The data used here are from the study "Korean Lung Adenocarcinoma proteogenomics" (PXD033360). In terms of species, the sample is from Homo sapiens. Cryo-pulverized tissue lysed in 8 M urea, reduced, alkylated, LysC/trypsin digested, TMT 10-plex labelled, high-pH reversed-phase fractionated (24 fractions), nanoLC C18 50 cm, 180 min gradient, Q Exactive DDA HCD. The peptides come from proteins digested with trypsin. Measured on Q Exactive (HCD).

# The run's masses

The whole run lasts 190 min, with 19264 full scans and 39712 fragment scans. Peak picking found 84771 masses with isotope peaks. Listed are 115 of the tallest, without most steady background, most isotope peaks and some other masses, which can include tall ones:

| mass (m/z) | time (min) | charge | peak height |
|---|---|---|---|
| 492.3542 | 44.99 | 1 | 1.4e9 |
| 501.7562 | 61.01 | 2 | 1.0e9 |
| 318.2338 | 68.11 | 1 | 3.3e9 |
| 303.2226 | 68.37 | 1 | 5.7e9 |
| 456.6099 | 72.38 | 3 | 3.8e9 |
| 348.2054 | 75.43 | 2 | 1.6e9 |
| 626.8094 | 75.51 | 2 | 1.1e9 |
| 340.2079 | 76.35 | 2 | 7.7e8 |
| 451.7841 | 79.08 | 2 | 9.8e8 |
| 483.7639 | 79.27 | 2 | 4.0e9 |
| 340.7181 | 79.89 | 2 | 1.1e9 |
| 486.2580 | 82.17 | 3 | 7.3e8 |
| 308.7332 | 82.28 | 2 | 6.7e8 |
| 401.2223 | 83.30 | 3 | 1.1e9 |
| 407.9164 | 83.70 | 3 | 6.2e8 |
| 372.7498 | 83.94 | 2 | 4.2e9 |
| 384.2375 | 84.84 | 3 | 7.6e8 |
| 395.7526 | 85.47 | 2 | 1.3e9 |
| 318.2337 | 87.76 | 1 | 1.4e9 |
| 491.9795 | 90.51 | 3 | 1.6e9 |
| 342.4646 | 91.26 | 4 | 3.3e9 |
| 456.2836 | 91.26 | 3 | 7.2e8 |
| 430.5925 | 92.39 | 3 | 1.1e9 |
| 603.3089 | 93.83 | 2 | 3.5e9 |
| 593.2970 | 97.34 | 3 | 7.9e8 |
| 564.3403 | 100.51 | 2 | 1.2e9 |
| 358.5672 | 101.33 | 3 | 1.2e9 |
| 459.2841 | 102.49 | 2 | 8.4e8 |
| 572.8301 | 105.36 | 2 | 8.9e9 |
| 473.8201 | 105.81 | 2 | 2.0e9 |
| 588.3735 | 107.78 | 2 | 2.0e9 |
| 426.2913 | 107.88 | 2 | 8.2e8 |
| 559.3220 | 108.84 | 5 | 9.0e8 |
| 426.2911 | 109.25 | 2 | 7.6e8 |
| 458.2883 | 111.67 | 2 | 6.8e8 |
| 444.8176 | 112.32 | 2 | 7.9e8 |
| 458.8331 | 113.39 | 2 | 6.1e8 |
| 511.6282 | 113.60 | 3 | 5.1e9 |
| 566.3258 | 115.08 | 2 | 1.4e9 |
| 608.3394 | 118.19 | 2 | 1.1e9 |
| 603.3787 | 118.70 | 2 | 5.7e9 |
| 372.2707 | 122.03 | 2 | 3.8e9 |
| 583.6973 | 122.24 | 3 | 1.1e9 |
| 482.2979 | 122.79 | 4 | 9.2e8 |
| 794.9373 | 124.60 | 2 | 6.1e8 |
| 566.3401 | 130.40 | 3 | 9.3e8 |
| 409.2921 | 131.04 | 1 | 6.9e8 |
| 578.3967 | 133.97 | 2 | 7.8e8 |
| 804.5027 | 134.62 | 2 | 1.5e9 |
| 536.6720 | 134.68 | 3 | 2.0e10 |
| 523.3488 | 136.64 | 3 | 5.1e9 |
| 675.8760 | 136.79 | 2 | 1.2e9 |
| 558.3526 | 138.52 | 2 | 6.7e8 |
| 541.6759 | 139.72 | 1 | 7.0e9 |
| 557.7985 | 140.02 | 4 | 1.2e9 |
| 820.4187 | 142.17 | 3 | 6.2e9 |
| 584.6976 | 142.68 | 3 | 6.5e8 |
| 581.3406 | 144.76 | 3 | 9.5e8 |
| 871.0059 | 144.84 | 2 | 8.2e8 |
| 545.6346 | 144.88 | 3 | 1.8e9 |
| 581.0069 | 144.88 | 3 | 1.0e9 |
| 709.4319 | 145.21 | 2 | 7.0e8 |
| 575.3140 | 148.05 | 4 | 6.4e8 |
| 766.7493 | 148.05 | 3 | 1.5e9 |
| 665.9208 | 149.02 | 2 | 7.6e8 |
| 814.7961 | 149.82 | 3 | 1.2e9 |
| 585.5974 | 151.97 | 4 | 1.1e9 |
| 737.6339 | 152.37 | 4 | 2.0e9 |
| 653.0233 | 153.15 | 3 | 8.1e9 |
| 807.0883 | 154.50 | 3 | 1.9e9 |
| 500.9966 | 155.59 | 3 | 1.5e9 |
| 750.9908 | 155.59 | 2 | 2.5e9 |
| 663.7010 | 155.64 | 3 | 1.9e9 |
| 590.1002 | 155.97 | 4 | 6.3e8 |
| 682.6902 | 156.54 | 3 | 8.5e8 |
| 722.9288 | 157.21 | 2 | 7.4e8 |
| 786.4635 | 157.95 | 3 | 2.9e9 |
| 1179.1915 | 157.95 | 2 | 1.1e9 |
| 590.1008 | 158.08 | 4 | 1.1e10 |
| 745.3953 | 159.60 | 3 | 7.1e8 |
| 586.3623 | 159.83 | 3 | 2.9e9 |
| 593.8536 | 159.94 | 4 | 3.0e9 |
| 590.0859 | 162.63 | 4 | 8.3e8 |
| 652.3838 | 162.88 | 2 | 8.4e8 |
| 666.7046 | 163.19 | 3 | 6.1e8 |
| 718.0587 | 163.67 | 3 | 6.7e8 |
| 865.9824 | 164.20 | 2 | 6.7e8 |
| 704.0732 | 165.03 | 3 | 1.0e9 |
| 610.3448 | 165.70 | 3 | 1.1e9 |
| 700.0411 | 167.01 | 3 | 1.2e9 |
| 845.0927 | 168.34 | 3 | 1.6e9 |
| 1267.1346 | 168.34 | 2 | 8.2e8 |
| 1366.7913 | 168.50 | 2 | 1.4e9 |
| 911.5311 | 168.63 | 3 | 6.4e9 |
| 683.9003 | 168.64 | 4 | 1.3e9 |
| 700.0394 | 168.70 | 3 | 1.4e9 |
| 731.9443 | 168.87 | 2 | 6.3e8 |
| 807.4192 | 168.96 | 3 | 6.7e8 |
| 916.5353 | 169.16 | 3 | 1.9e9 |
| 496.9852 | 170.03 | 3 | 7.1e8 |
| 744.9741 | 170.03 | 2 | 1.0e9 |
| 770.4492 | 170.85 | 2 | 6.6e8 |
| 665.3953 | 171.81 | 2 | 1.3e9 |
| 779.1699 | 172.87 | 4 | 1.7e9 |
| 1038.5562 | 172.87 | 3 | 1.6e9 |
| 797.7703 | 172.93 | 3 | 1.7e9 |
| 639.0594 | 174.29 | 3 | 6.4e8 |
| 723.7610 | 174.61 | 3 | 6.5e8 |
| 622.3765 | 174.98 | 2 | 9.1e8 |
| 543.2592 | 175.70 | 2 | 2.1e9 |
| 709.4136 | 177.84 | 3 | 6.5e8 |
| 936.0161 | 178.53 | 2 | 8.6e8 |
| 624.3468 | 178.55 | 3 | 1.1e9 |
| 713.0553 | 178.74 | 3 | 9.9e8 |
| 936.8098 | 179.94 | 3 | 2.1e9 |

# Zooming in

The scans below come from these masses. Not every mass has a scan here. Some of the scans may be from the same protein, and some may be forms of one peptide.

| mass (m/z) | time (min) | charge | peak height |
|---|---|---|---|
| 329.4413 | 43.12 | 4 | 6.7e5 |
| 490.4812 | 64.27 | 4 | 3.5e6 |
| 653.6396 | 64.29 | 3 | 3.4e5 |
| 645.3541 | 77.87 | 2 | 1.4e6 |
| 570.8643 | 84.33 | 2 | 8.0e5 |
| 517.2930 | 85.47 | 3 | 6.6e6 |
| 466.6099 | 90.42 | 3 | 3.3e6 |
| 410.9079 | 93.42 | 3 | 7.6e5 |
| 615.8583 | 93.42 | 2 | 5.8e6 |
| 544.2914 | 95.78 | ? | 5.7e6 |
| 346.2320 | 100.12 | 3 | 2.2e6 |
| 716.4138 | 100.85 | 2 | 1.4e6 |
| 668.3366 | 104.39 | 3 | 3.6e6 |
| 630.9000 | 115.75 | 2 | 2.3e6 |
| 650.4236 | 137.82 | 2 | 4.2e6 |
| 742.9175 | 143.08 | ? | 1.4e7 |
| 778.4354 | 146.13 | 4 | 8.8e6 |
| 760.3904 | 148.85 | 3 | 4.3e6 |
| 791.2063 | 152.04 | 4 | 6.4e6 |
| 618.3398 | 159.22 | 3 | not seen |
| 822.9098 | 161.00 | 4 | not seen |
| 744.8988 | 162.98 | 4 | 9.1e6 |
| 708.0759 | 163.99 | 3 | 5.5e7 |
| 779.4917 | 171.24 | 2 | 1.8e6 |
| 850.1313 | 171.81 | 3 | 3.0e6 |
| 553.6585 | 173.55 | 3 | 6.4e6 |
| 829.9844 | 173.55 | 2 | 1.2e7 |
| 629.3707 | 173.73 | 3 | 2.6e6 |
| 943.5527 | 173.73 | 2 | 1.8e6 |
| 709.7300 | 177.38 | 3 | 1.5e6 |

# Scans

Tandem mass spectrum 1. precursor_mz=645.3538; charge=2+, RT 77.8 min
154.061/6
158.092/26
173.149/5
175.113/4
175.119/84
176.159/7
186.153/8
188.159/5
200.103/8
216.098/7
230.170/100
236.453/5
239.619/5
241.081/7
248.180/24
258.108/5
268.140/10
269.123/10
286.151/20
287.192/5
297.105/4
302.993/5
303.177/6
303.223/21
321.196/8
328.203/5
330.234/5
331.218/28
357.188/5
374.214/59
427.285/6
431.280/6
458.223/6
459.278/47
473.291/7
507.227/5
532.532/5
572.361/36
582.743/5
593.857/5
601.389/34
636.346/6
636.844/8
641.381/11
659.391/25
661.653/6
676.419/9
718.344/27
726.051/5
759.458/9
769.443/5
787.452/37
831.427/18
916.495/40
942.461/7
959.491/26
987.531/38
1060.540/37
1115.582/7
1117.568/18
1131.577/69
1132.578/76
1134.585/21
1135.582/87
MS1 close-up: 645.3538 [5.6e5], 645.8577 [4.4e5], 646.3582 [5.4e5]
Suggested sequence: (+229.16)-TQLSQEAQR
Estimated probability: 0.99
Alternatives: none found
Matched peaks:
  158.092 y1-NH3
  175.119 y1
  200.103 internal-AQ
  216.098 internal-SQ
  230.170 intact tag
  258.108 internal-QE
  286.151 y2-NH3
  303.177 y2
  303.223 a1
  331.218 b1
  357.188 y3-NH3
  374.214 y3
  431.280 a2
  458.223 internal-LSQE
  459.278 b2
  572.361 b3
  636.346 precursor-H2O++
  636.844 precursor-NH3++
  641.381 b4-H2O
  659.391 b4
  718.344 y6
  759.458 a5
  769.443 b5-H2O
  787.452 b5
  831.427 y7
  916.495 b6
  942.461 y8-NH3
  959.491 y8
  987.531 b7
  1115.582 b8

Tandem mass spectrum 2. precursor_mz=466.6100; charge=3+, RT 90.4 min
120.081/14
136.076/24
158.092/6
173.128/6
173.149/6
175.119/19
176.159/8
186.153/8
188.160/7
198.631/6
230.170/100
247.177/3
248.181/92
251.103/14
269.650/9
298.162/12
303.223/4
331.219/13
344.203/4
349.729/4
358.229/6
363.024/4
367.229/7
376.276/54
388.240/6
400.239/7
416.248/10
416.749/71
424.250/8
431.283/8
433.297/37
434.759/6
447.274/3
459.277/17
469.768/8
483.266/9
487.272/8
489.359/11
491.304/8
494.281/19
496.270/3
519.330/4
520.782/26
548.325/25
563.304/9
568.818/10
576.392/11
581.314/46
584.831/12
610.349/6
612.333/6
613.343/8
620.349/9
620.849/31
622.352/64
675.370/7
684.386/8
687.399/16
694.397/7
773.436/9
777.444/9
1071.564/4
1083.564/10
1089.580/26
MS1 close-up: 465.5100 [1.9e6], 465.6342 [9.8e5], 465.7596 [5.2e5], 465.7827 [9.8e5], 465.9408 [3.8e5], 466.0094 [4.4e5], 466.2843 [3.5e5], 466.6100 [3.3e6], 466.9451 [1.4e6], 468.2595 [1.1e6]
Suggested sequence: (+229.16)-TYSIRDGK(+229.16)
Estimated probability: 0.99
Alternatives: none found
Matched peaks:
  136.076 imm Y
  230.170 intact tag
  303.223 a1
  331.219 b1
  344.203 y4-NH3++
  376.276 y1
  416.749 b5-H2O++
  433.297 y2
  483.266 b6++
  494.281 b2
  548.325 y3
  563.304 b3-H2O
  581.314 b3
  687.399 y4-NH3
  694.397 b4

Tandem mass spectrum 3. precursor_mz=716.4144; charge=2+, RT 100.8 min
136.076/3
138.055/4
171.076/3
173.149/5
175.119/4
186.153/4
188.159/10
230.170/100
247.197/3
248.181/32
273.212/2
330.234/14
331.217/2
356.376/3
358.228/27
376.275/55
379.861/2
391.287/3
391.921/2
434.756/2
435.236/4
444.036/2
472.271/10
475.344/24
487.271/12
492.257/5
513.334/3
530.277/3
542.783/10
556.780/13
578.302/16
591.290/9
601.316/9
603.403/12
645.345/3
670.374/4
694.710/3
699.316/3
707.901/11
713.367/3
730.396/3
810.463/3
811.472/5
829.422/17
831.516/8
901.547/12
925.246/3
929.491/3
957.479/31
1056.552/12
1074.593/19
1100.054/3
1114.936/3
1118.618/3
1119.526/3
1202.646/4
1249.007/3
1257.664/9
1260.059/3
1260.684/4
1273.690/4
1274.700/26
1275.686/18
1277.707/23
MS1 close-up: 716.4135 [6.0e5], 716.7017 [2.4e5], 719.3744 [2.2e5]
Suggested sequence: (+229.16)-QNEDLQVK(+229.16)
Estimated probability: 0.98
Alternatives: none found
Matched peaks:
  230.170 intact tag
  330.234 a1
  358.228 b1
  376.275 y1
  472.271 b2
  475.344 y2
  601.316 b3
  603.403 y3
  699.316 b4-NH3
  707.901 precursor-NH3++
  829.422 b5
  831.516 y5
  929.491 a6
  957.479 b6
  1056.552 b7
  1074.593 y7

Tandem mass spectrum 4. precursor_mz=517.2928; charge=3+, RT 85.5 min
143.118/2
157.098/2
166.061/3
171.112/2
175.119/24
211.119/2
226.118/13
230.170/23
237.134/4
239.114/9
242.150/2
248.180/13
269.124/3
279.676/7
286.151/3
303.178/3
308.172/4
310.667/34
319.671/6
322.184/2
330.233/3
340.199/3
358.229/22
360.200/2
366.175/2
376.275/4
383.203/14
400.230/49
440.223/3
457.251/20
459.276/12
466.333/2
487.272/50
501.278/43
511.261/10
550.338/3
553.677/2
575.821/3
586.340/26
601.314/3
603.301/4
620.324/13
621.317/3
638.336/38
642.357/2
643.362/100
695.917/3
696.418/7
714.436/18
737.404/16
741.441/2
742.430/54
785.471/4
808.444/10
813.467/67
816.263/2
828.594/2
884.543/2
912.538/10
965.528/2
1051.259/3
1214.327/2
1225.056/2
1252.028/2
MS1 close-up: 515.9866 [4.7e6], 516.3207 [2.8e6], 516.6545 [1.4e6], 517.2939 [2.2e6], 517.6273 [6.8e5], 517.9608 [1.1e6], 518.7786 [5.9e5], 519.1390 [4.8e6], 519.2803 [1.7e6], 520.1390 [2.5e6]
Suggested sequence: (+229.16)-QEVGVAVHTPQR
Estimated probability: 0.99
Alternatives: none found
Matched peaks:
  143.118 internal-VA-CO
  157.098 internal-VG
  171.112 internal-VA
  175.119 y1
  211.119 internal-HT-CO
  226.118 internal-PQ
  230.170 intact tag
  237.134 internal-VH
  239.114 internal-HT
  286.151 y2-NH3
  303.178 y2
  308.172 internal-AVH
  310.667 y5-H2O++
  319.671 y5++
  322.184 y9+++
  330.233 a1
  358.229 b1
  360.200 y6-H2O++
  383.203 y3-NH3
  400.230 y3
  459.276 a2
  487.272 b2
  501.278 y4
  575.821 b9++
  586.340 b3
  620.324 y5-H2O
  621.317 y5-NH3
  638.336 y5
  643.362 b4
  714.436 a5
  737.404 y6
  742.430 b5
  785.471 a6
  808.444 y7
  813.467 b6
  884.543 a7
  912.538 b7

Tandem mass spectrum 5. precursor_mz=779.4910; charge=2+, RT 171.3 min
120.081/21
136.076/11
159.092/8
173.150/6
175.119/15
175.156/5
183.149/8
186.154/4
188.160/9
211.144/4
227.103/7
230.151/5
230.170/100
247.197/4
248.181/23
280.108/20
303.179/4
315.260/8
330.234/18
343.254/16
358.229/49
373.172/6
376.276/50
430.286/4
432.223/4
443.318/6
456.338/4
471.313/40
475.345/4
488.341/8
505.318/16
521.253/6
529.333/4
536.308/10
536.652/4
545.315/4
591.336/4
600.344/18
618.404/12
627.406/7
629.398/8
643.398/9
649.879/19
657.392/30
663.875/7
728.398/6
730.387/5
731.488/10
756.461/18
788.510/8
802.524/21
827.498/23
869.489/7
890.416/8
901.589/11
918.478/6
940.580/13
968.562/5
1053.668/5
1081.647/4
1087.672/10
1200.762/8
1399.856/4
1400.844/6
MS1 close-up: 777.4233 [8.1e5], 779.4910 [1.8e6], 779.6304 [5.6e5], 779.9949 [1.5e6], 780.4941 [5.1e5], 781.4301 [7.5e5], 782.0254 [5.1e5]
Suggested sequence: (+229.16)-QLWVALIEK(+229.16)
Estimated probability: 0.99
Alternatives: none found
Matched peaks:
  159.092 imm W
  230.170 intact tag
  330.234 a1
  358.229 b1
  376.276 y1
  443.318 a2
  471.313 b2
  505.318 y2
  618.404 y3
  629.398 a3
  657.392 b3
  731.488 y4
  756.461 b4
  802.524 y5
  827.498 b5
  901.589 y6
  940.580 b6
  1053.668 b7
  1087.672 y7
  1200.762 y8

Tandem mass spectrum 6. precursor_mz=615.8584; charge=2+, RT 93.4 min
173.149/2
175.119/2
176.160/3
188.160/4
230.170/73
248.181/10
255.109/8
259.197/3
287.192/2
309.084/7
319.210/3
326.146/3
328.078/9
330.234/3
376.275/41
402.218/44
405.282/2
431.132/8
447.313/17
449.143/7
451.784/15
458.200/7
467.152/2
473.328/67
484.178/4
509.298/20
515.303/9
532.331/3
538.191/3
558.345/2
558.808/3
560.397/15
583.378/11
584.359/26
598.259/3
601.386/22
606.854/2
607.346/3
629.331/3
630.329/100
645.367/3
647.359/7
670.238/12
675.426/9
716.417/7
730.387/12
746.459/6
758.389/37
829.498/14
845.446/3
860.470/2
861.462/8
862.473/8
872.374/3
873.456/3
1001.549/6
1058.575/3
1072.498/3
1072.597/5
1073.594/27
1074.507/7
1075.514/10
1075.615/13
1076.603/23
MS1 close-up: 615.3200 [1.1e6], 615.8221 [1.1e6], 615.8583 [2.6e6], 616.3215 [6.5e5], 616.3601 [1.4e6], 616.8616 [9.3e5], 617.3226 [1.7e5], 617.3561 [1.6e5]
Suggested sequence: (+229.16)-GDLDQPK(+229.16)
Estimated probability: 0.99
Alternatives: none found
Matched peaks:
  230.170 intact tag
  259.197 a1
  287.192 b1
  376.275 y1
  402.218 b2
  473.328 y2
  515.303 b3
  583.378 y3-H2O
  584.359 y3-NH3
  601.386 y3
  606.854 precursor-H2O++
  607.346 precursor-NH3++
  630.329 b4
  716.417 y4
  758.389 b5
  829.498 y5

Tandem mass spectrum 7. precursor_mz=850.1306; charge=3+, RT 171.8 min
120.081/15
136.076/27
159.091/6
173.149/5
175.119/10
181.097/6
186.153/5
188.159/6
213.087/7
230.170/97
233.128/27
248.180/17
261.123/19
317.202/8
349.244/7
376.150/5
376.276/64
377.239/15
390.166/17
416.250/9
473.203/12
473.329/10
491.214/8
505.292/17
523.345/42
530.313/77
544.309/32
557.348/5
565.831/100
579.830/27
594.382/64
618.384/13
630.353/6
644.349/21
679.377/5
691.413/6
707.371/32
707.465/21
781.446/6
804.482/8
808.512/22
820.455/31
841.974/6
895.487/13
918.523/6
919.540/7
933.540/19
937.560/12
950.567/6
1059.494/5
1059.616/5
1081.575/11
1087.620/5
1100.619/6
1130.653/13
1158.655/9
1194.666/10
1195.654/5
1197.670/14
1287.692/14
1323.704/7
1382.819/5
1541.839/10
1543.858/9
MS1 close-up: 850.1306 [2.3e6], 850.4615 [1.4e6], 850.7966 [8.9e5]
Suggested sequence: (+229.16)-WQYLLM(+15.99)AAEPYETIAFK(+229.16)
Estimated probability: 0.90
Alternatives: none found
Matched peaks:
  120.081 imm F
  136.076 imm Y
  159.091 imm W
  230.170 intact tag
  376.276 y1
  390.166 internal-EPY
  416.250 b1
  491.214 internal-PYET
  523.345 y2
  544.309 b2
  594.382 y3
  679.377 a3
  707.371 b3
  707.465 y4
  808.512 y5
  820.455 b4
  919.540 y6-H2O
  933.540 b5
  937.560 y6
  1087.620 b7-CH4SO
  1100.619 y7
  1158.655 b8-CH4SO
  1197.670 y8
  1287.692 b9-CH4SO

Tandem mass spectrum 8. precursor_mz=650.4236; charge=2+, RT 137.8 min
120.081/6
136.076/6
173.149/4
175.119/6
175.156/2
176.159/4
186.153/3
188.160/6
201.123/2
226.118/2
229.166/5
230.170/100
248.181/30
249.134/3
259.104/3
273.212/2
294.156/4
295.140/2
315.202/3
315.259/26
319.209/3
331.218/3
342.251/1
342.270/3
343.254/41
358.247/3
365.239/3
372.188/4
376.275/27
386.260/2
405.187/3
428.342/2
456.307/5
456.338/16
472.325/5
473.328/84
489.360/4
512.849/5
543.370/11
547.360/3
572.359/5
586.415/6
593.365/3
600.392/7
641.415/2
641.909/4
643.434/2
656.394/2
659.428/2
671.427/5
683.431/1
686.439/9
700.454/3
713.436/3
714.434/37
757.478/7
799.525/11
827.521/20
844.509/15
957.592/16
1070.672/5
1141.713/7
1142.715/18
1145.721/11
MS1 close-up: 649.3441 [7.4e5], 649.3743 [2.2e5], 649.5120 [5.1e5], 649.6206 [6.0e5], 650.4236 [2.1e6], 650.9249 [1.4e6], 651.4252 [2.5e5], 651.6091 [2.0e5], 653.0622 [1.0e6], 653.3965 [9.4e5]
Suggested sequence: (+229.16)-ILSGNLPK(+229.16)
Estimated probability: 0.99
Alternatives: none found
Matched peaks:
  201.123 internal-LS
  230.170 intact tag
  259.104 internal-SGN
  315.259 a1
  343.254 b1
  372.188 internal-LSGN
  376.275 y1
  428.342 a2
  456.338 b2
  473.328 y2
  543.370 b3
  586.415 y3
  600.392 b4
  641.415 precursor-H2O++
  641.909 precursor-NH3++
  683.431 y4-NH3
  686.439 a5
  700.454 y4
  714.434 b5
  757.478 y5
  799.525 a6
  827.521 b6
  844.509 y6
  957.592 y7

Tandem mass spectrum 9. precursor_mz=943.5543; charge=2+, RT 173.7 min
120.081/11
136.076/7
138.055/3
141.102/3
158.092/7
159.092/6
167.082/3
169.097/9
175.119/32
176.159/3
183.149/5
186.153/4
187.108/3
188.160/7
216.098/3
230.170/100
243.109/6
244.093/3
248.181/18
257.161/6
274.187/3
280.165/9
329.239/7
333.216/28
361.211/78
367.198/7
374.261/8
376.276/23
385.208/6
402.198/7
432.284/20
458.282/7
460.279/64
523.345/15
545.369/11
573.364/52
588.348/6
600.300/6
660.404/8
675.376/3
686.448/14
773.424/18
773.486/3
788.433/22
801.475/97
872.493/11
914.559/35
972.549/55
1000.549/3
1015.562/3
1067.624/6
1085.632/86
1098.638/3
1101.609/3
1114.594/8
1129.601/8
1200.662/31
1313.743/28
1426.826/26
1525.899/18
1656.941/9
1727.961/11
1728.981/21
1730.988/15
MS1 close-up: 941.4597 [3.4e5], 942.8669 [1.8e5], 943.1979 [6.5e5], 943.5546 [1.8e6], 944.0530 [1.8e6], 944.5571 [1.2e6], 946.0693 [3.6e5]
Suggested sequence: (+229.16)-MVLLDLPSISSQVVR
Estimated probability: 0.99
Alternatives: none found
Matched peaks:
  158.092 y1-NH3
  175.119 y1
  216.098 internal-SQ
  230.170 intact tag
  257.161 y2-NH3
  274.187 y2
  333.216 a1
  361.211 b1
  385.208 internal-PSIS
  402.198 internal-SSQV
  432.284 a2
  460.279 b2
  545.369 a3
  573.364 b3
  588.348 y5
  600.300 internal-PSISSQ
  675.376 y6
  686.448 b4
  801.475 b5
  914.559 b6
  972.549 y9
  1067.624 y10-H2O
  1085.632 y10
  1098.638 b8
  1200.662 y11
  1313.743 y12
  1426.826 y13
  1525.899 y14

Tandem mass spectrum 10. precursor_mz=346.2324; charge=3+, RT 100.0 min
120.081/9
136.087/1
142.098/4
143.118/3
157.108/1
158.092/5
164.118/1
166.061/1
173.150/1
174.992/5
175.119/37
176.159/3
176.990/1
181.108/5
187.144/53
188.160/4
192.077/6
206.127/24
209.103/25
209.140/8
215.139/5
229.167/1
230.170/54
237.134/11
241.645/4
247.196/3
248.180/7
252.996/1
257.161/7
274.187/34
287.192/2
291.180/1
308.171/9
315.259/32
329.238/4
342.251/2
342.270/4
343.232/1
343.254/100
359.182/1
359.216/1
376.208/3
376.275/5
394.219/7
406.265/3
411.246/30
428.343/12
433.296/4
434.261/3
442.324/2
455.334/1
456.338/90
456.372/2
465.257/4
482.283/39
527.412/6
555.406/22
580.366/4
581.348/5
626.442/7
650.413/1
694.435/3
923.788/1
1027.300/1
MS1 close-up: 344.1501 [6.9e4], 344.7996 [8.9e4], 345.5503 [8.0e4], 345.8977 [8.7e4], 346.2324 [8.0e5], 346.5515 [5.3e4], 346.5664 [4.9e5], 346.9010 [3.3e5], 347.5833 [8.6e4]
Suggested sequence: (+229.16)-LLVAHVR
Estimated probability: 0.99
Alternatives: none found
Matched peaks:
  157.108 y1-H2O
  158.092 y1-NH3
  175.119 y1
  181.108 internal-AH-CO
  206.127 y3++
  209.103 internal-AH
  209.140 internal-HV-CO
  230.170 intact tag
  237.134 internal-HV
  241.645 y4++
  257.161 y2-NH3
  274.187 y2
  291.180 y5++
  308.171 internal-VAH
  315.259 a1
  343.254 b1
  394.219 y3-NH3
  411.246 y3
  428.343 a2
  456.338 b2
  465.257 y4-NH3
  482.283 y4
  527.412 a3
  555.406 b3
  581.348 y5
  626.442 b4
  694.435 y6

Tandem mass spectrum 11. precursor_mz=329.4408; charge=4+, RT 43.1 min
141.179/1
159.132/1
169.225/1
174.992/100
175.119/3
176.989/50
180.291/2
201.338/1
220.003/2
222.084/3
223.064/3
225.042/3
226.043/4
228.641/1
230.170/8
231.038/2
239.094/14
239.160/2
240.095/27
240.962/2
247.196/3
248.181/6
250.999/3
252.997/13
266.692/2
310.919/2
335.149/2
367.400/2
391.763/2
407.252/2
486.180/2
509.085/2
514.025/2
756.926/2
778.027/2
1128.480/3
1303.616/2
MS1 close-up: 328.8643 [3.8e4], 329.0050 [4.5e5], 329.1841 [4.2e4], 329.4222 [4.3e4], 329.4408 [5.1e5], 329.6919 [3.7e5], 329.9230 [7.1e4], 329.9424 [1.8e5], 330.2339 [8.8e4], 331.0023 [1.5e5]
Suggested sequence: none found

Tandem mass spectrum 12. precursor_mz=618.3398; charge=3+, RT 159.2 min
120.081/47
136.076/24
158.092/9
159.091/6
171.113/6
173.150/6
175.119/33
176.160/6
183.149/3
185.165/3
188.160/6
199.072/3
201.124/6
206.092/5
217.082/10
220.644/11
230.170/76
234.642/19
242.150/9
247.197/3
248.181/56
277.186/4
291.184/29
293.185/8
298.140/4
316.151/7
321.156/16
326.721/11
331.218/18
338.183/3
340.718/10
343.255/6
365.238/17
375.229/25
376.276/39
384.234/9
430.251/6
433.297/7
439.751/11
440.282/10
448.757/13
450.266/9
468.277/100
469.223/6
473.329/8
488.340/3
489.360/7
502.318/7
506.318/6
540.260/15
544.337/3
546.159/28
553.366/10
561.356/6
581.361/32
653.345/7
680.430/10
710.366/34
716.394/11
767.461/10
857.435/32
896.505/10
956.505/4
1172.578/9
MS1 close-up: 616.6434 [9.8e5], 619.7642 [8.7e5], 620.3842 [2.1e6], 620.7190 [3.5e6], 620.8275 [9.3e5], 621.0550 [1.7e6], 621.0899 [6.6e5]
Suggested sequence: (+229.16)-THLVSEVFGIAMYR at M+1
Estimated probability: 0.99
Alternatives: none found
Matched peaks:
  120.081 imm F
  136.076 imm Y
  158.092 y1-NH3
  171.113 internal-GI
  175.119 y1
  199.072 internal-SE-H2O
  217.082 internal-SE
  230.170 intact tag
  234.642 b2++
  242.150 internal-GIA
  291.184 b3++
  298.140 internal-VSE-H2O
  316.151 internal-VSE
  321.156 y2-NH3
  331.218 b1
  338.183 y2
  340.718 b4++
  375.229 b5-H2O++
  384.234 b5++
  439.751 b6-H2O++
  440.282 a2
  448.757 b6++
  450.266 b2-H2O
  468.277 b2
  469.223 y3
  540.260 y4
  553.366 a3
  581.361 b3
  653.345 y5
  680.430 b4
  710.366 y6
  767.461 b5
  857.435 y7
  896.505 b6
  956.505 y8
  1172.578 y10

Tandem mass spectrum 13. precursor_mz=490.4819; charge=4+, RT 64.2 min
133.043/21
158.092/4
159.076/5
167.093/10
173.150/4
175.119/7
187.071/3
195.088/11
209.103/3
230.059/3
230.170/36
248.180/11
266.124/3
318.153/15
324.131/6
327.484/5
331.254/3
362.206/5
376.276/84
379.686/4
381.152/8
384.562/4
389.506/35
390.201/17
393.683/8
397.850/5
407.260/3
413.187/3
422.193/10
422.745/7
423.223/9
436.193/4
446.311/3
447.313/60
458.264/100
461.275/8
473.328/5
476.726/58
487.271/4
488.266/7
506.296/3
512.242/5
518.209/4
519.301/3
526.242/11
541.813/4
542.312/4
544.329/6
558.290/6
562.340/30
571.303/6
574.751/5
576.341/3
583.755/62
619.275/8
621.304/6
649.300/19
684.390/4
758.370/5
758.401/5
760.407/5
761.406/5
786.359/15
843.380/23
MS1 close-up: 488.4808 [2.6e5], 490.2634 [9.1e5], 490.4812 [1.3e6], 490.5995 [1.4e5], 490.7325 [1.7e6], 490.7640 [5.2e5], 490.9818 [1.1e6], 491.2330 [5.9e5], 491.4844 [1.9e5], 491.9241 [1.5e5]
Suggested sequence: (+229.16)-C(+57.02)VC(+57.02)HGHADAC(+57.02)DAK(+229.16)
Estimated probability: 0.99
Alternatives: none found
Matched peaks:
  133.043 imm C(cam)
  159.076 internal-AD-CO
  167.093 internal-HG-CO
  187.071 internal-AD
  195.088 internal-HG
  209.103 internal-HA
  230.170 intact tag
  266.124 internal-GHA
  324.131 internal-HAD
  327.484 b6+++
  362.206 a1
  376.276 y1
  381.152 internal-GHAD
  389.506 b8+++
  390.201 b1
  393.683 b4++
  413.187 b9+++
  422.193 b5++
  447.313 y2
  461.275 a2
  526.242 b7++
  544.329 y3-H2O
  562.340 y3
  574.751 b8-H2O++
  583.755 b8++
  619.275 b9++
  621.304 a3
  649.300 b3
  786.359 b4
  843.380 b5

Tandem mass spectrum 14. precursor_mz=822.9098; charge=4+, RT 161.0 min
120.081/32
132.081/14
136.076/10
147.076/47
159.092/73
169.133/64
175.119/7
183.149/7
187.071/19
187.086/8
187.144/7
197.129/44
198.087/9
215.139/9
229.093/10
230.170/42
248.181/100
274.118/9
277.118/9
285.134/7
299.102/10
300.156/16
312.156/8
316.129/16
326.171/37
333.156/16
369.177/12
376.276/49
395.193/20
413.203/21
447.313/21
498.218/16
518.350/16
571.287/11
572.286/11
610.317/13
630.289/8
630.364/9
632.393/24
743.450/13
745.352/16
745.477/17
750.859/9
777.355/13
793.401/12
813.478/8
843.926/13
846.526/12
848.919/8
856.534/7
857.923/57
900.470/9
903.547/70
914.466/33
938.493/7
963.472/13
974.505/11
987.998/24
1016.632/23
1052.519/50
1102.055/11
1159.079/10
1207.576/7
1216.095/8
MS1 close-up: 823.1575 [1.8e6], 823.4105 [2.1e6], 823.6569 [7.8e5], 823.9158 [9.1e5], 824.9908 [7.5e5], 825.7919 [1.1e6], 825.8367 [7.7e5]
Suggested sequence: (+229.16)-LTYDHFHQSVQEIFEVNNLPVESWQ
Estimated probability: 0.99
Alternatives: none found
Matched peaks:
  120.081 imm F
  136.076 imm Y
  147.076 y1
  159.092 imm W
  230.170 intact tag
  316.129 y2-NH3
  326.171 internal-PVE
  333.156 y2
  413.203 internal-PVES
  630.289 y5-H2O
  745.352 y6
  793.401 b11++
  848.919 b12-H2O++
  857.923 b12++
  914.466 b13++
  987.998 b14++
  1052.519 b15++
  1102.055 b16++
  1159.079 b17++
  1207.576 b18-NH3++
  1216.095 b18++

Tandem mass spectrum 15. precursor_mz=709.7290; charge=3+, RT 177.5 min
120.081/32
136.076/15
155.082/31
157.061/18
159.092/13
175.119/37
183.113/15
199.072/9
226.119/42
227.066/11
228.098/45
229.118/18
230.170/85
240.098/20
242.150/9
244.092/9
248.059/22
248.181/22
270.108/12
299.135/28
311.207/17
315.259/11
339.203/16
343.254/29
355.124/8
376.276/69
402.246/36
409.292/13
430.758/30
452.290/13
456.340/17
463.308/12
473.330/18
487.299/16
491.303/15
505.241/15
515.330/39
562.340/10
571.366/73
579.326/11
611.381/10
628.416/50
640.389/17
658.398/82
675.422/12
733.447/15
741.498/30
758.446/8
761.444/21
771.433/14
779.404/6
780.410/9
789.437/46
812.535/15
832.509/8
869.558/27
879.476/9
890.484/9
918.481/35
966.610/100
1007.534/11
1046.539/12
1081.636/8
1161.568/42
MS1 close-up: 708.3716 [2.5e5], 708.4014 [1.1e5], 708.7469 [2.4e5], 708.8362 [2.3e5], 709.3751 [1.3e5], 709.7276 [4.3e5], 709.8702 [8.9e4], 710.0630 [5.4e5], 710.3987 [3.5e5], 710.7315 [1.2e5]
Suggested sequence: (+229.16)-LLDSMEQDPGALLLGAVR
Estimated probability: 0.99
Alternatives: none found
Matched peaks:
  155.082 internal-PG
  175.119 y1
  226.119 internal-PGA
  229.118 internal-LD
  230.170 intact tag
  242.150 internal-GAL
  244.092 internal-QD
  270.108 internal-DPG
  315.259 a1
  339.203 internal-PGAL
  343.254 b1
  402.246 y4
  452.290 internal-PGALL
  456.340 b2
  515.330 y5
  571.366 b3
  611.381 y6-NH3
  628.416 y6
  640.389 b4-H2O
  658.398 b4
  741.498 y7
  761.444 a5
  771.433 b5-H2O
  789.437 b5
  812.535 y8
  869.558 y9
  890.484 a6
  918.481 b6
  966.610 y10
  1046.539 b7
  1081.636 y11
  1161.568 b8

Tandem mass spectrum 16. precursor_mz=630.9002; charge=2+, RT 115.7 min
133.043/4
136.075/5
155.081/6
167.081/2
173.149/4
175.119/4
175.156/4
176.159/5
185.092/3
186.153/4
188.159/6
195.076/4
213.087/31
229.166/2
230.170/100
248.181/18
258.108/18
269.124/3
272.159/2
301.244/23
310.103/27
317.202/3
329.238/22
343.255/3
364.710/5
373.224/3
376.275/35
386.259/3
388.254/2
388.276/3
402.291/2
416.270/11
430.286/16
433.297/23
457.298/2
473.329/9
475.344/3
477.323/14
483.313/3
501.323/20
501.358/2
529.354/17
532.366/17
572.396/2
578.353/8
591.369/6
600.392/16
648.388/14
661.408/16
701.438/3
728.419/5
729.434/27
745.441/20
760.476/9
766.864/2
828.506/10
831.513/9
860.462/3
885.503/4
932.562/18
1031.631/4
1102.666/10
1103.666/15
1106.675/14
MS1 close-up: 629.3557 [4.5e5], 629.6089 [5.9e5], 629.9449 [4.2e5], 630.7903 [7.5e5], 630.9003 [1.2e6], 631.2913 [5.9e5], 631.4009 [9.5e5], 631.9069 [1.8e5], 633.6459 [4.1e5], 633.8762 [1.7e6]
Suggested sequence: (+229.16)-VTAVEVGK(+229.16)
Estimated probability: 0.99
Alternatives: none found
Matched peaks:
  230.170 intact tag
  272.159 internal-TAV
  301.244 a1
  329.238 b1
  376.275 y1
  402.291 a2
  416.270 y2-NH3
  430.286 b2
  433.297 y2
  473.329 a3
  483.313 b3-H2O
  501.323 b3
  532.366 y3
  572.396 a4
  600.392 b4
  661.408 y4
  701.438 a5
  729.434 b5
  760.476 y5
  828.506 b6
  831.513 y6
  932.562 y7

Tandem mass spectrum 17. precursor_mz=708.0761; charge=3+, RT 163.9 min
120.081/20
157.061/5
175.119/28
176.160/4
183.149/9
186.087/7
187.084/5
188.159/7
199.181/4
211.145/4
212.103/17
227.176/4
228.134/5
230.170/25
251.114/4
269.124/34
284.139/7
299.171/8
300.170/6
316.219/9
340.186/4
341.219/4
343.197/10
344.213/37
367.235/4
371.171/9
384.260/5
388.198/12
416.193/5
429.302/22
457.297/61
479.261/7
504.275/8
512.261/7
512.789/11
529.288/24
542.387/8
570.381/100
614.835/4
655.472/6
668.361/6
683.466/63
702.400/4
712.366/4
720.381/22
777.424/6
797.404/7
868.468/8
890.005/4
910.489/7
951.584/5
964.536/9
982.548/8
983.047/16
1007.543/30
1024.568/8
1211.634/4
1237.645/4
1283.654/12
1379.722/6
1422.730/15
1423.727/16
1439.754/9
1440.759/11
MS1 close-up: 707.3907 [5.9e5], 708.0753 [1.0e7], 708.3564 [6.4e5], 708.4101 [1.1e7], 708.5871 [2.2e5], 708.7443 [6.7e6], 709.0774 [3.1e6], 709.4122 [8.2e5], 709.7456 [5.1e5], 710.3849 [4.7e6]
Suggested sequence: (+229.16)-NLLIPNGFPLERPWAR
Estimated probability: 0.99
Alternatives: none found
Matched peaks:
  120.081 imm F
  175.119 y1
  183.149 internal-IP-CO
  199.181 internal-LL-CO
  211.145 internal-IP
  212.103 internal-PN
  227.176 internal-LL
  230.170 intact tag
  269.124 internal-PNG
  284.139 internal-PW
  316.219 a1
  340.186 internal-PLE
  343.197 y5++
  344.213 b1
  416.193 internal-PNGF
  429.302 a2
  457.297 b2
  504.275 y8-NH3++
  512.261 y4-NH3
  512.789 y8++
  529.288 y4
  542.387 a3
  570.381 b3
  614.835 y10++
  655.472 a4
  668.361 y5-NH3
  683.466 b4
  702.400 precursor-NH3+++
  720.381 y12++
  797.404 y6-NH3
  890.005 y15++
  910.489 y7-NH3
  951.584 b7
  1007.543 y8-NH3
  1024.568 y8
  1211.634 y10-NH3
  1422.730 y12-NH3
  1423.727 y12-NH3 13C
  1439.754 y12
  1440.759 y12 13C

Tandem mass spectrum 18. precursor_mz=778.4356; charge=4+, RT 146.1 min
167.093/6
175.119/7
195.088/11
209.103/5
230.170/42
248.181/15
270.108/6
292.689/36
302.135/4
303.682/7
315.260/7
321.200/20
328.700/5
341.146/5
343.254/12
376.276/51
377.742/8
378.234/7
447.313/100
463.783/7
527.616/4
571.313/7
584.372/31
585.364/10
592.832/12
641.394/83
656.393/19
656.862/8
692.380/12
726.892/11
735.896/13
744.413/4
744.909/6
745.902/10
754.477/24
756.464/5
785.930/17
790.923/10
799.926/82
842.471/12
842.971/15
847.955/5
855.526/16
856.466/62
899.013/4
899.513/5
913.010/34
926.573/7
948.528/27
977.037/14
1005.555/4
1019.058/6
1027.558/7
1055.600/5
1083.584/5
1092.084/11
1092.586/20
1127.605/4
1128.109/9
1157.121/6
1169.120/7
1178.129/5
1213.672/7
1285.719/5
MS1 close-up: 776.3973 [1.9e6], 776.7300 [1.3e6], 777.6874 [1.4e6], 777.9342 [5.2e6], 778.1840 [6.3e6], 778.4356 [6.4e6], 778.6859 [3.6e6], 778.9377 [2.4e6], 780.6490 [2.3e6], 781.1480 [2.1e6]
Suggested sequence: (+229.16)-LGGQAVGTRDQASQLLAGTEATLGHAK(+229.16) at M+2
Estimated probability: 0.99
Alternatives: none found
Matched peaks:
  167.093 internal-GH-CO
  195.088 internal-GH
  209.103 internal-HA
  230.170 intact tag
  292.689 y3++
  302.135 internal-TEA
  315.260 a1
  321.200 y4++
  343.254 b1
  376.276 y1
  377.742 y5++
  447.313 y2
  463.783 y7++
  584.372 y3
  592.832 b10++
  641.394 y4
  656.393 b5
  656.862 b11++
  692.380 b12++
  726.892 b13-H2O++
  735.896 b13++
  754.477 y5
  790.923 b14-H2O++
  799.926 b14++
  847.955 b15-NH3++
  855.526 y6
  856.466 b15++
  899.013 y16++
  899.513 y16++ 13C
  913.010 b16++
  948.528 b17++
  977.037 b18++
  1019.058 b19-NH3++
  1027.558 b19++
  1055.600 y8
  1092.084 b20++
  1092.586 b20++ 13C
  1127.605 b21++
  1128.109 b21++ 13C
  1169.120 b22-H2O++
  1178.129 b22++
  1213.672 y10

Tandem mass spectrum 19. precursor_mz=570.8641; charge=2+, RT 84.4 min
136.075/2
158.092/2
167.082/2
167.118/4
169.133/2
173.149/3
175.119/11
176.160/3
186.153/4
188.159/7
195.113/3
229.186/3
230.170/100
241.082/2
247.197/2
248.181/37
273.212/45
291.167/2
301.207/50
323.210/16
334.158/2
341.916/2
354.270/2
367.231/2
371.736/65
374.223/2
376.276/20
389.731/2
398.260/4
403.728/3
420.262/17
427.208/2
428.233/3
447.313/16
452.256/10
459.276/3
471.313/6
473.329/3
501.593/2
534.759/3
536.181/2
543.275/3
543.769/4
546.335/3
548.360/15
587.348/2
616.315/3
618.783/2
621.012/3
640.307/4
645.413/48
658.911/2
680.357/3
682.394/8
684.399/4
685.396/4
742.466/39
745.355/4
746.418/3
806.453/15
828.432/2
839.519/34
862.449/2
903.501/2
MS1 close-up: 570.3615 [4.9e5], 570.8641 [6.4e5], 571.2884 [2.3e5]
Suggested sequence: (+229.16)-APPPTAK(+229.16) at M+1
Estimated probability: 0.99
Alternatives: none found
Matched peaks:
  167.118 internal-PP-CO
  195.113 internal-PP
  230.170 intact tag
  273.212 a1
  301.207 b1
  323.210 y4++
  371.736 y5++
  376.276 y1
  398.260 b2
  420.262 y6++
  447.313 y2
  548.360 y3
  645.413 y4
  742.466 y5
  839.519 y6

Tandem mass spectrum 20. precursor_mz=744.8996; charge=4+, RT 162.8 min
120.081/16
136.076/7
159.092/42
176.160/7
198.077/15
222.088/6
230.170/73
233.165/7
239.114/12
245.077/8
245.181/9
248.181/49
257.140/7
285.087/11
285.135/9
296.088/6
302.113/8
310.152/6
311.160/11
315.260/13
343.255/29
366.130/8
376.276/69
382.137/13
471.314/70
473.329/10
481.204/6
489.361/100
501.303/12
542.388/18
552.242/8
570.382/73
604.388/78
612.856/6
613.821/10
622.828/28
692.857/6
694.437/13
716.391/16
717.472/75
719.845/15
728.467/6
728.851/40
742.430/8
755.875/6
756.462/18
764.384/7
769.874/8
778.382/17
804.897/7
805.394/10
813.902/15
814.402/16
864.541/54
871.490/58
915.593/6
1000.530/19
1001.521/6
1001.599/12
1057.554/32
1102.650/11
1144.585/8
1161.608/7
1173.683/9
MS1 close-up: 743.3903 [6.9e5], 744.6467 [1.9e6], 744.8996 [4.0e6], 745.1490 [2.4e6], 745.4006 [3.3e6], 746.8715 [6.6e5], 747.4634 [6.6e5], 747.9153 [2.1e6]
Suggested sequence: (+229.16)-IQVWDEGSM(+15.99)NDVALATHFIDLK(+229.16)
Estimated probability: 0.90
Alternatives: none found
Matched peaks:
  120.081 imm F
  159.092 imm W
  230.170 intact tag
  239.114 internal-TH
  245.077 internal-DE
  245.181 y2++
  257.140 internal-HF-CO
  285.135 internal-HF
  302.113 internal-WD
  310.152 internal-ATH
  315.260 a1
  343.255 b1
  376.276 y1
  471.314 b2
  489.361 y2
  501.303 y6++
  542.388 a3
  570.382 b3
  604.388 y3
  717.472 y4
  728.467 a4
  756.462 b4
  864.541 y5
  871.490 b5
  1000.530 b6
  1001.599 y6
  1057.554 b7
  1102.650 y7
  1144.585 b8
  1173.683 y8

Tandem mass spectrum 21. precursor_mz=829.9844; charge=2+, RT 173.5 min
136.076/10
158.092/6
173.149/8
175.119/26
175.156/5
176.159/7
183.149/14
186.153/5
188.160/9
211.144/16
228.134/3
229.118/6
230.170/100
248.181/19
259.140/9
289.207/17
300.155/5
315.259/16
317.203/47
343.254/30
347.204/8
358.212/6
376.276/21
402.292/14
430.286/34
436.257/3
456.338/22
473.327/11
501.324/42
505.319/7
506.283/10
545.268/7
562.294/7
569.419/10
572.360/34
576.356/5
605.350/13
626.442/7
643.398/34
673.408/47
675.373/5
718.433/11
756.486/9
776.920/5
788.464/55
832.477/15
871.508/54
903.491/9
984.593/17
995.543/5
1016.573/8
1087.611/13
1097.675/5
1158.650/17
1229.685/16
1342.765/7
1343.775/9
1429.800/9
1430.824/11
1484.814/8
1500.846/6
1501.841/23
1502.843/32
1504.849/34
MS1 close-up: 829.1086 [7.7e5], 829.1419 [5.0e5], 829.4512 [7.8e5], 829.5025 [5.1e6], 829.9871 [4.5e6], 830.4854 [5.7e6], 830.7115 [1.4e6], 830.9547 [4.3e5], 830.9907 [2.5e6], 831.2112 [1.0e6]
Suggested sequence: (+229.16)-SLAAALDILNTATR
Estimated probability: 0.99
Alternatives: none found
Matched peaks:
  158.092 y1-NH3
  175.119 y1
  228.134 internal-LN
  229.118 internal-LD
  230.170 intact tag
  259.140 y2-NH3
  289.207 a1
  300.155 internal-ALD
  317.203 b1
  347.204 y3
  402.292 a2
  430.286 b2
  473.327 a3
  501.324 b3
  545.268 y5-NH3
  562.294 y5
  572.360 b4
  643.398 b5
  675.373 y6
  756.486 b6
  788.464 y7
  871.508 b7
  903.491 y8
  984.593 b8
  1016.573 y9
  1087.611 y10
  1097.675 b9
  1158.650 y11
  1229.685 y12
  1342.765 y13
  1343.775 y13 13C

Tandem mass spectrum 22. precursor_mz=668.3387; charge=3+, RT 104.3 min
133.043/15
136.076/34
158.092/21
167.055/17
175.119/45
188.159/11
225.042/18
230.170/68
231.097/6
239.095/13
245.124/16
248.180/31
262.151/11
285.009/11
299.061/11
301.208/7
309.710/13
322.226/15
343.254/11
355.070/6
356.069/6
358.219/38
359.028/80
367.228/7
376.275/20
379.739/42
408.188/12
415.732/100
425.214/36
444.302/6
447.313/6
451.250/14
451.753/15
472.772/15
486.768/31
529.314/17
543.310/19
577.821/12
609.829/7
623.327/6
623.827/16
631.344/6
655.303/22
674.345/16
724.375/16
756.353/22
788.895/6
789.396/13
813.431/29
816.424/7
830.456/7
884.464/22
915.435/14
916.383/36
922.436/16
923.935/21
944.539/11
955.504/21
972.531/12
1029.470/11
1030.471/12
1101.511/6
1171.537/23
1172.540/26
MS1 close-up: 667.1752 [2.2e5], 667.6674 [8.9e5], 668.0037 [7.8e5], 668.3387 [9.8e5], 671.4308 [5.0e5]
Suggested sequence: (+229.16)-ITRDDAAIC(+57.02)TTEYSR at M+2
Estimated probability: 0.99
Alternatives: none found
Matched peaks:
  133.043 imm C(cam)
  136.076 imm Y
  158.092 y1-NH3
  175.119 y1
  230.170 intact tag
  231.097 internal-TE
  245.124 y2-NH3
  262.151 y2
  343.254 b1
  358.219 b4++
  408.188 y3-NH3
  415.732 b5++
  425.214 y3
  444.302 b2
  451.250 b6++
  451.753 b6++ 13C
  486.768 b7++
  543.310 b8++
  623.327 b9++
  623.827 b9++ 13C
  655.303 y5
  724.375 b11++
  756.353 y6
  788.895 b12++
  789.396 b12++ 13C
  813.431 b5-NH3
  830.456 b5
  884.464 b6-NH3
  916.383 y7
  944.539 a7
  955.504 b7-NH3
  972.531 b7
  1029.470 y8
  1030.471 y8 13C
  1171.537 y10
  1172.540 y10 13C

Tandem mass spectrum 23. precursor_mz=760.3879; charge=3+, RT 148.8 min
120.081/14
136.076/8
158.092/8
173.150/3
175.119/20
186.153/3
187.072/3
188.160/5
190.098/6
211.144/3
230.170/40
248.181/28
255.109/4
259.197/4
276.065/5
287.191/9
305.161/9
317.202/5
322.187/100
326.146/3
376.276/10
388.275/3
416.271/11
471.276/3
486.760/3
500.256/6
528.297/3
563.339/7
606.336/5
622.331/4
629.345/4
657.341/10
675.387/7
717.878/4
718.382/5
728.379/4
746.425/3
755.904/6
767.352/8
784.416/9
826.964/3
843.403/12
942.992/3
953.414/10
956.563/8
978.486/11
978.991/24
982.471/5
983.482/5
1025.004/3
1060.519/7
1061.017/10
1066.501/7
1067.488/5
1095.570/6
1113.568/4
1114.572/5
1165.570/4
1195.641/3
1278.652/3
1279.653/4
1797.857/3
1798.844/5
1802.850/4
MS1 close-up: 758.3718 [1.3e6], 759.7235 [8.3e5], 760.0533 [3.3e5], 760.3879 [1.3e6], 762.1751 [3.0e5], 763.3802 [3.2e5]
Suggested sequence: (+229.16)-GPSGEADRLVLGEGLC(+57.02)DFR at M+2
Estimated probability: 0.99
Alternatives: none found
Matched peaks:
  120.081 imm F
  158.092 y1-NH3
  175.119 y1
  187.072 internal-GE
  230.170 intact tag
  259.197 a1
  276.065 internal-C(+57.02)D
  287.191 b1
  305.161 y2-NH3
  322.187 y2
  471.276 b3
  500.256 b8++
  528.297 b4
  606.336 b10++
  629.345 a5
  657.341 b5
  717.878 y12++
  718.382 y12++ 13C
  728.379 b6
  755.904 b13++
  767.352 y6
  784.416 b14++
  843.403 b7
  953.414 y8
  978.486 b17++
  978.991 b17++ 13C
  982.471 b8-NH3
  983.482 b8-NH3 13C
  1066.501 y9
  1095.570 b9-NH3
  1165.570 y10
  1278.652 y11
  1279.653 y11 13C

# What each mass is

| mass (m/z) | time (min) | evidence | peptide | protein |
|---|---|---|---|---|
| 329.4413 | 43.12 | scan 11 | unknown | - |
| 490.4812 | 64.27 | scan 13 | (+229.16)-C(+57.02)VC(+57.02)HGHADAC(+57.02)DAK(+229.16) | LAMA5 |
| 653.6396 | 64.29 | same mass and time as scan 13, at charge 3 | (+229.16)-C(+57.02)VC(+57.02)HGHADAC(+57.02)DAK(+229.16) | LAMA5 |
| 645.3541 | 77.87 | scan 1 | (+229.16)-TQLSQEAQR | HADHA |
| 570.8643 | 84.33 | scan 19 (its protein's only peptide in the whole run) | (+229.16)-APPPTAK(+229.16) at M+1 | ALOX5 (rests on one peptide) |
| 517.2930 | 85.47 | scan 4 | (+229.16)-QEVGVAVHTPQR | LAMA5 |
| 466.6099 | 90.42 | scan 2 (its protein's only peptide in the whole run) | (+229.16)-TYSIRDGK(+229.16) | IFI44 (rests on one peptide) |
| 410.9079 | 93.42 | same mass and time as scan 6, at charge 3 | (+229.16)-GDLDQPK(+229.16) | VPS53 |
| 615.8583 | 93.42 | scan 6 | (+229.16)-GDLDQPK(+229.16) | VPS53 |
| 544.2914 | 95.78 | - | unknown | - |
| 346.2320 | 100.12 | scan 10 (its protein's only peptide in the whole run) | (+229.16)-LLVAHVR | ALOX5 (rests on one peptide) |
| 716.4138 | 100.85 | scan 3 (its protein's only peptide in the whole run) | (+229.16)-QNEDLQVK(+229.16) | GLE1 (rests on one peptide) |
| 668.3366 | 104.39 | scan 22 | (+229.16)-ITRDDAAIC(+57.02)TTEYSR at M+2 | LAMA5 |
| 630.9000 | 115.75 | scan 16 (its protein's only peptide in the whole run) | (+229.16)-VTAVEVGK(+229.16) | MORC2 (rests on one peptide) |
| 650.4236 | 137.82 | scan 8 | (+229.16)-ILSGNLPK(+229.16) | VPS53 |
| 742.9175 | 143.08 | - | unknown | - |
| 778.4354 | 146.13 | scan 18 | (+229.16)-LGGQAVGTRDQASQLLAGTEATLGHAK(+229.16) at M+2 | LAMA5 |
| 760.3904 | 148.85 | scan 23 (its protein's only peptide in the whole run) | (+229.16)-GPSGEADRLVLGEGLC(+57.02)DFR at M+2 | RAB11FIP1 (rests on one peptide) |
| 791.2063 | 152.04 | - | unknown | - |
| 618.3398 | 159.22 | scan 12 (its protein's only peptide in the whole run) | (+229.16)-THLVSEVFGIAMYR at M+1 | ALOX5 (rests on one peptide) |
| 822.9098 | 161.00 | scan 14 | (+229.16)-LTYDHFHQSVQEIFEVNNLPVESWQ | AP1G2 |
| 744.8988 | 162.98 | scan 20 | (+229.16)-IQVWDEGSM(+15.99)NDVALATHFIDLK(+229.16) | FER1L6 |
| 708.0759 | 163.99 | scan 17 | (+229.16)-NLLIPNGFPLERPWAR | FER1L6 |
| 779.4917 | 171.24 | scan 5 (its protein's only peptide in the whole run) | (+229.16)-QLWVALIEK(+229.16) | CAPN15 (rests on one peptide) |
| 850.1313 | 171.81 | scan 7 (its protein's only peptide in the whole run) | (+229.16)-WQYLLM(+15.99)AAEPYETIAFK(+229.16) | SF3A2 (rests on one peptide) |
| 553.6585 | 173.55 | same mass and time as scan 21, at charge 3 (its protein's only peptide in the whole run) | (+229.16)-SLAAALDILNTATR | FBXO30 (rests on one peptide) |
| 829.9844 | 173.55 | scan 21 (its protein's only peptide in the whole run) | (+229.16)-SLAAALDILNTATR | FBXO30 (rests on one peptide) |
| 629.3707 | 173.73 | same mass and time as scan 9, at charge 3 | (+229.16)-MVLLDLPSISSQVVR | VPS53 |
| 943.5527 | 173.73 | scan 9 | (+229.16)-MVLLDLPSISSQVVR | VPS53 |
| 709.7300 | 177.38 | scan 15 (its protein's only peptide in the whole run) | (+229.16)-LLDSMEQDPGALLLGAVR | MON1B (rests on one peptide) |

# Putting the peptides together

- Scans 4, 13, 18 and 22: 4 peptides of Laminin subunit alpha-5 (LAMA5, O15230). These scans cover residues 207-221, 300-312, 1122-1133 and 2250-2276 of its 3695 residues.
- Scans 6, 8 and 9: 3 peptides of Vacuolar protein sorting-associated protein 53 homolog (VPS53, Q5VIR6). These scans cover residues 402-408, 512-519 and 705-719 of its 832 residues.
- Scans 10, 12 and 19: 3 peptides of Polyunsaturated fatty acid 5-lipoxygenase (ALOX5, P09917). These scans cover residues 372-385, 396-402 and 574-580 of its 674 residues.
- Scans 17 and 20: 2 peptides of Fer-1-like protein 6 (FER1L6, Q2WGJ9). These scans cover residues 229-244 and 323-344 of its 1857 residues.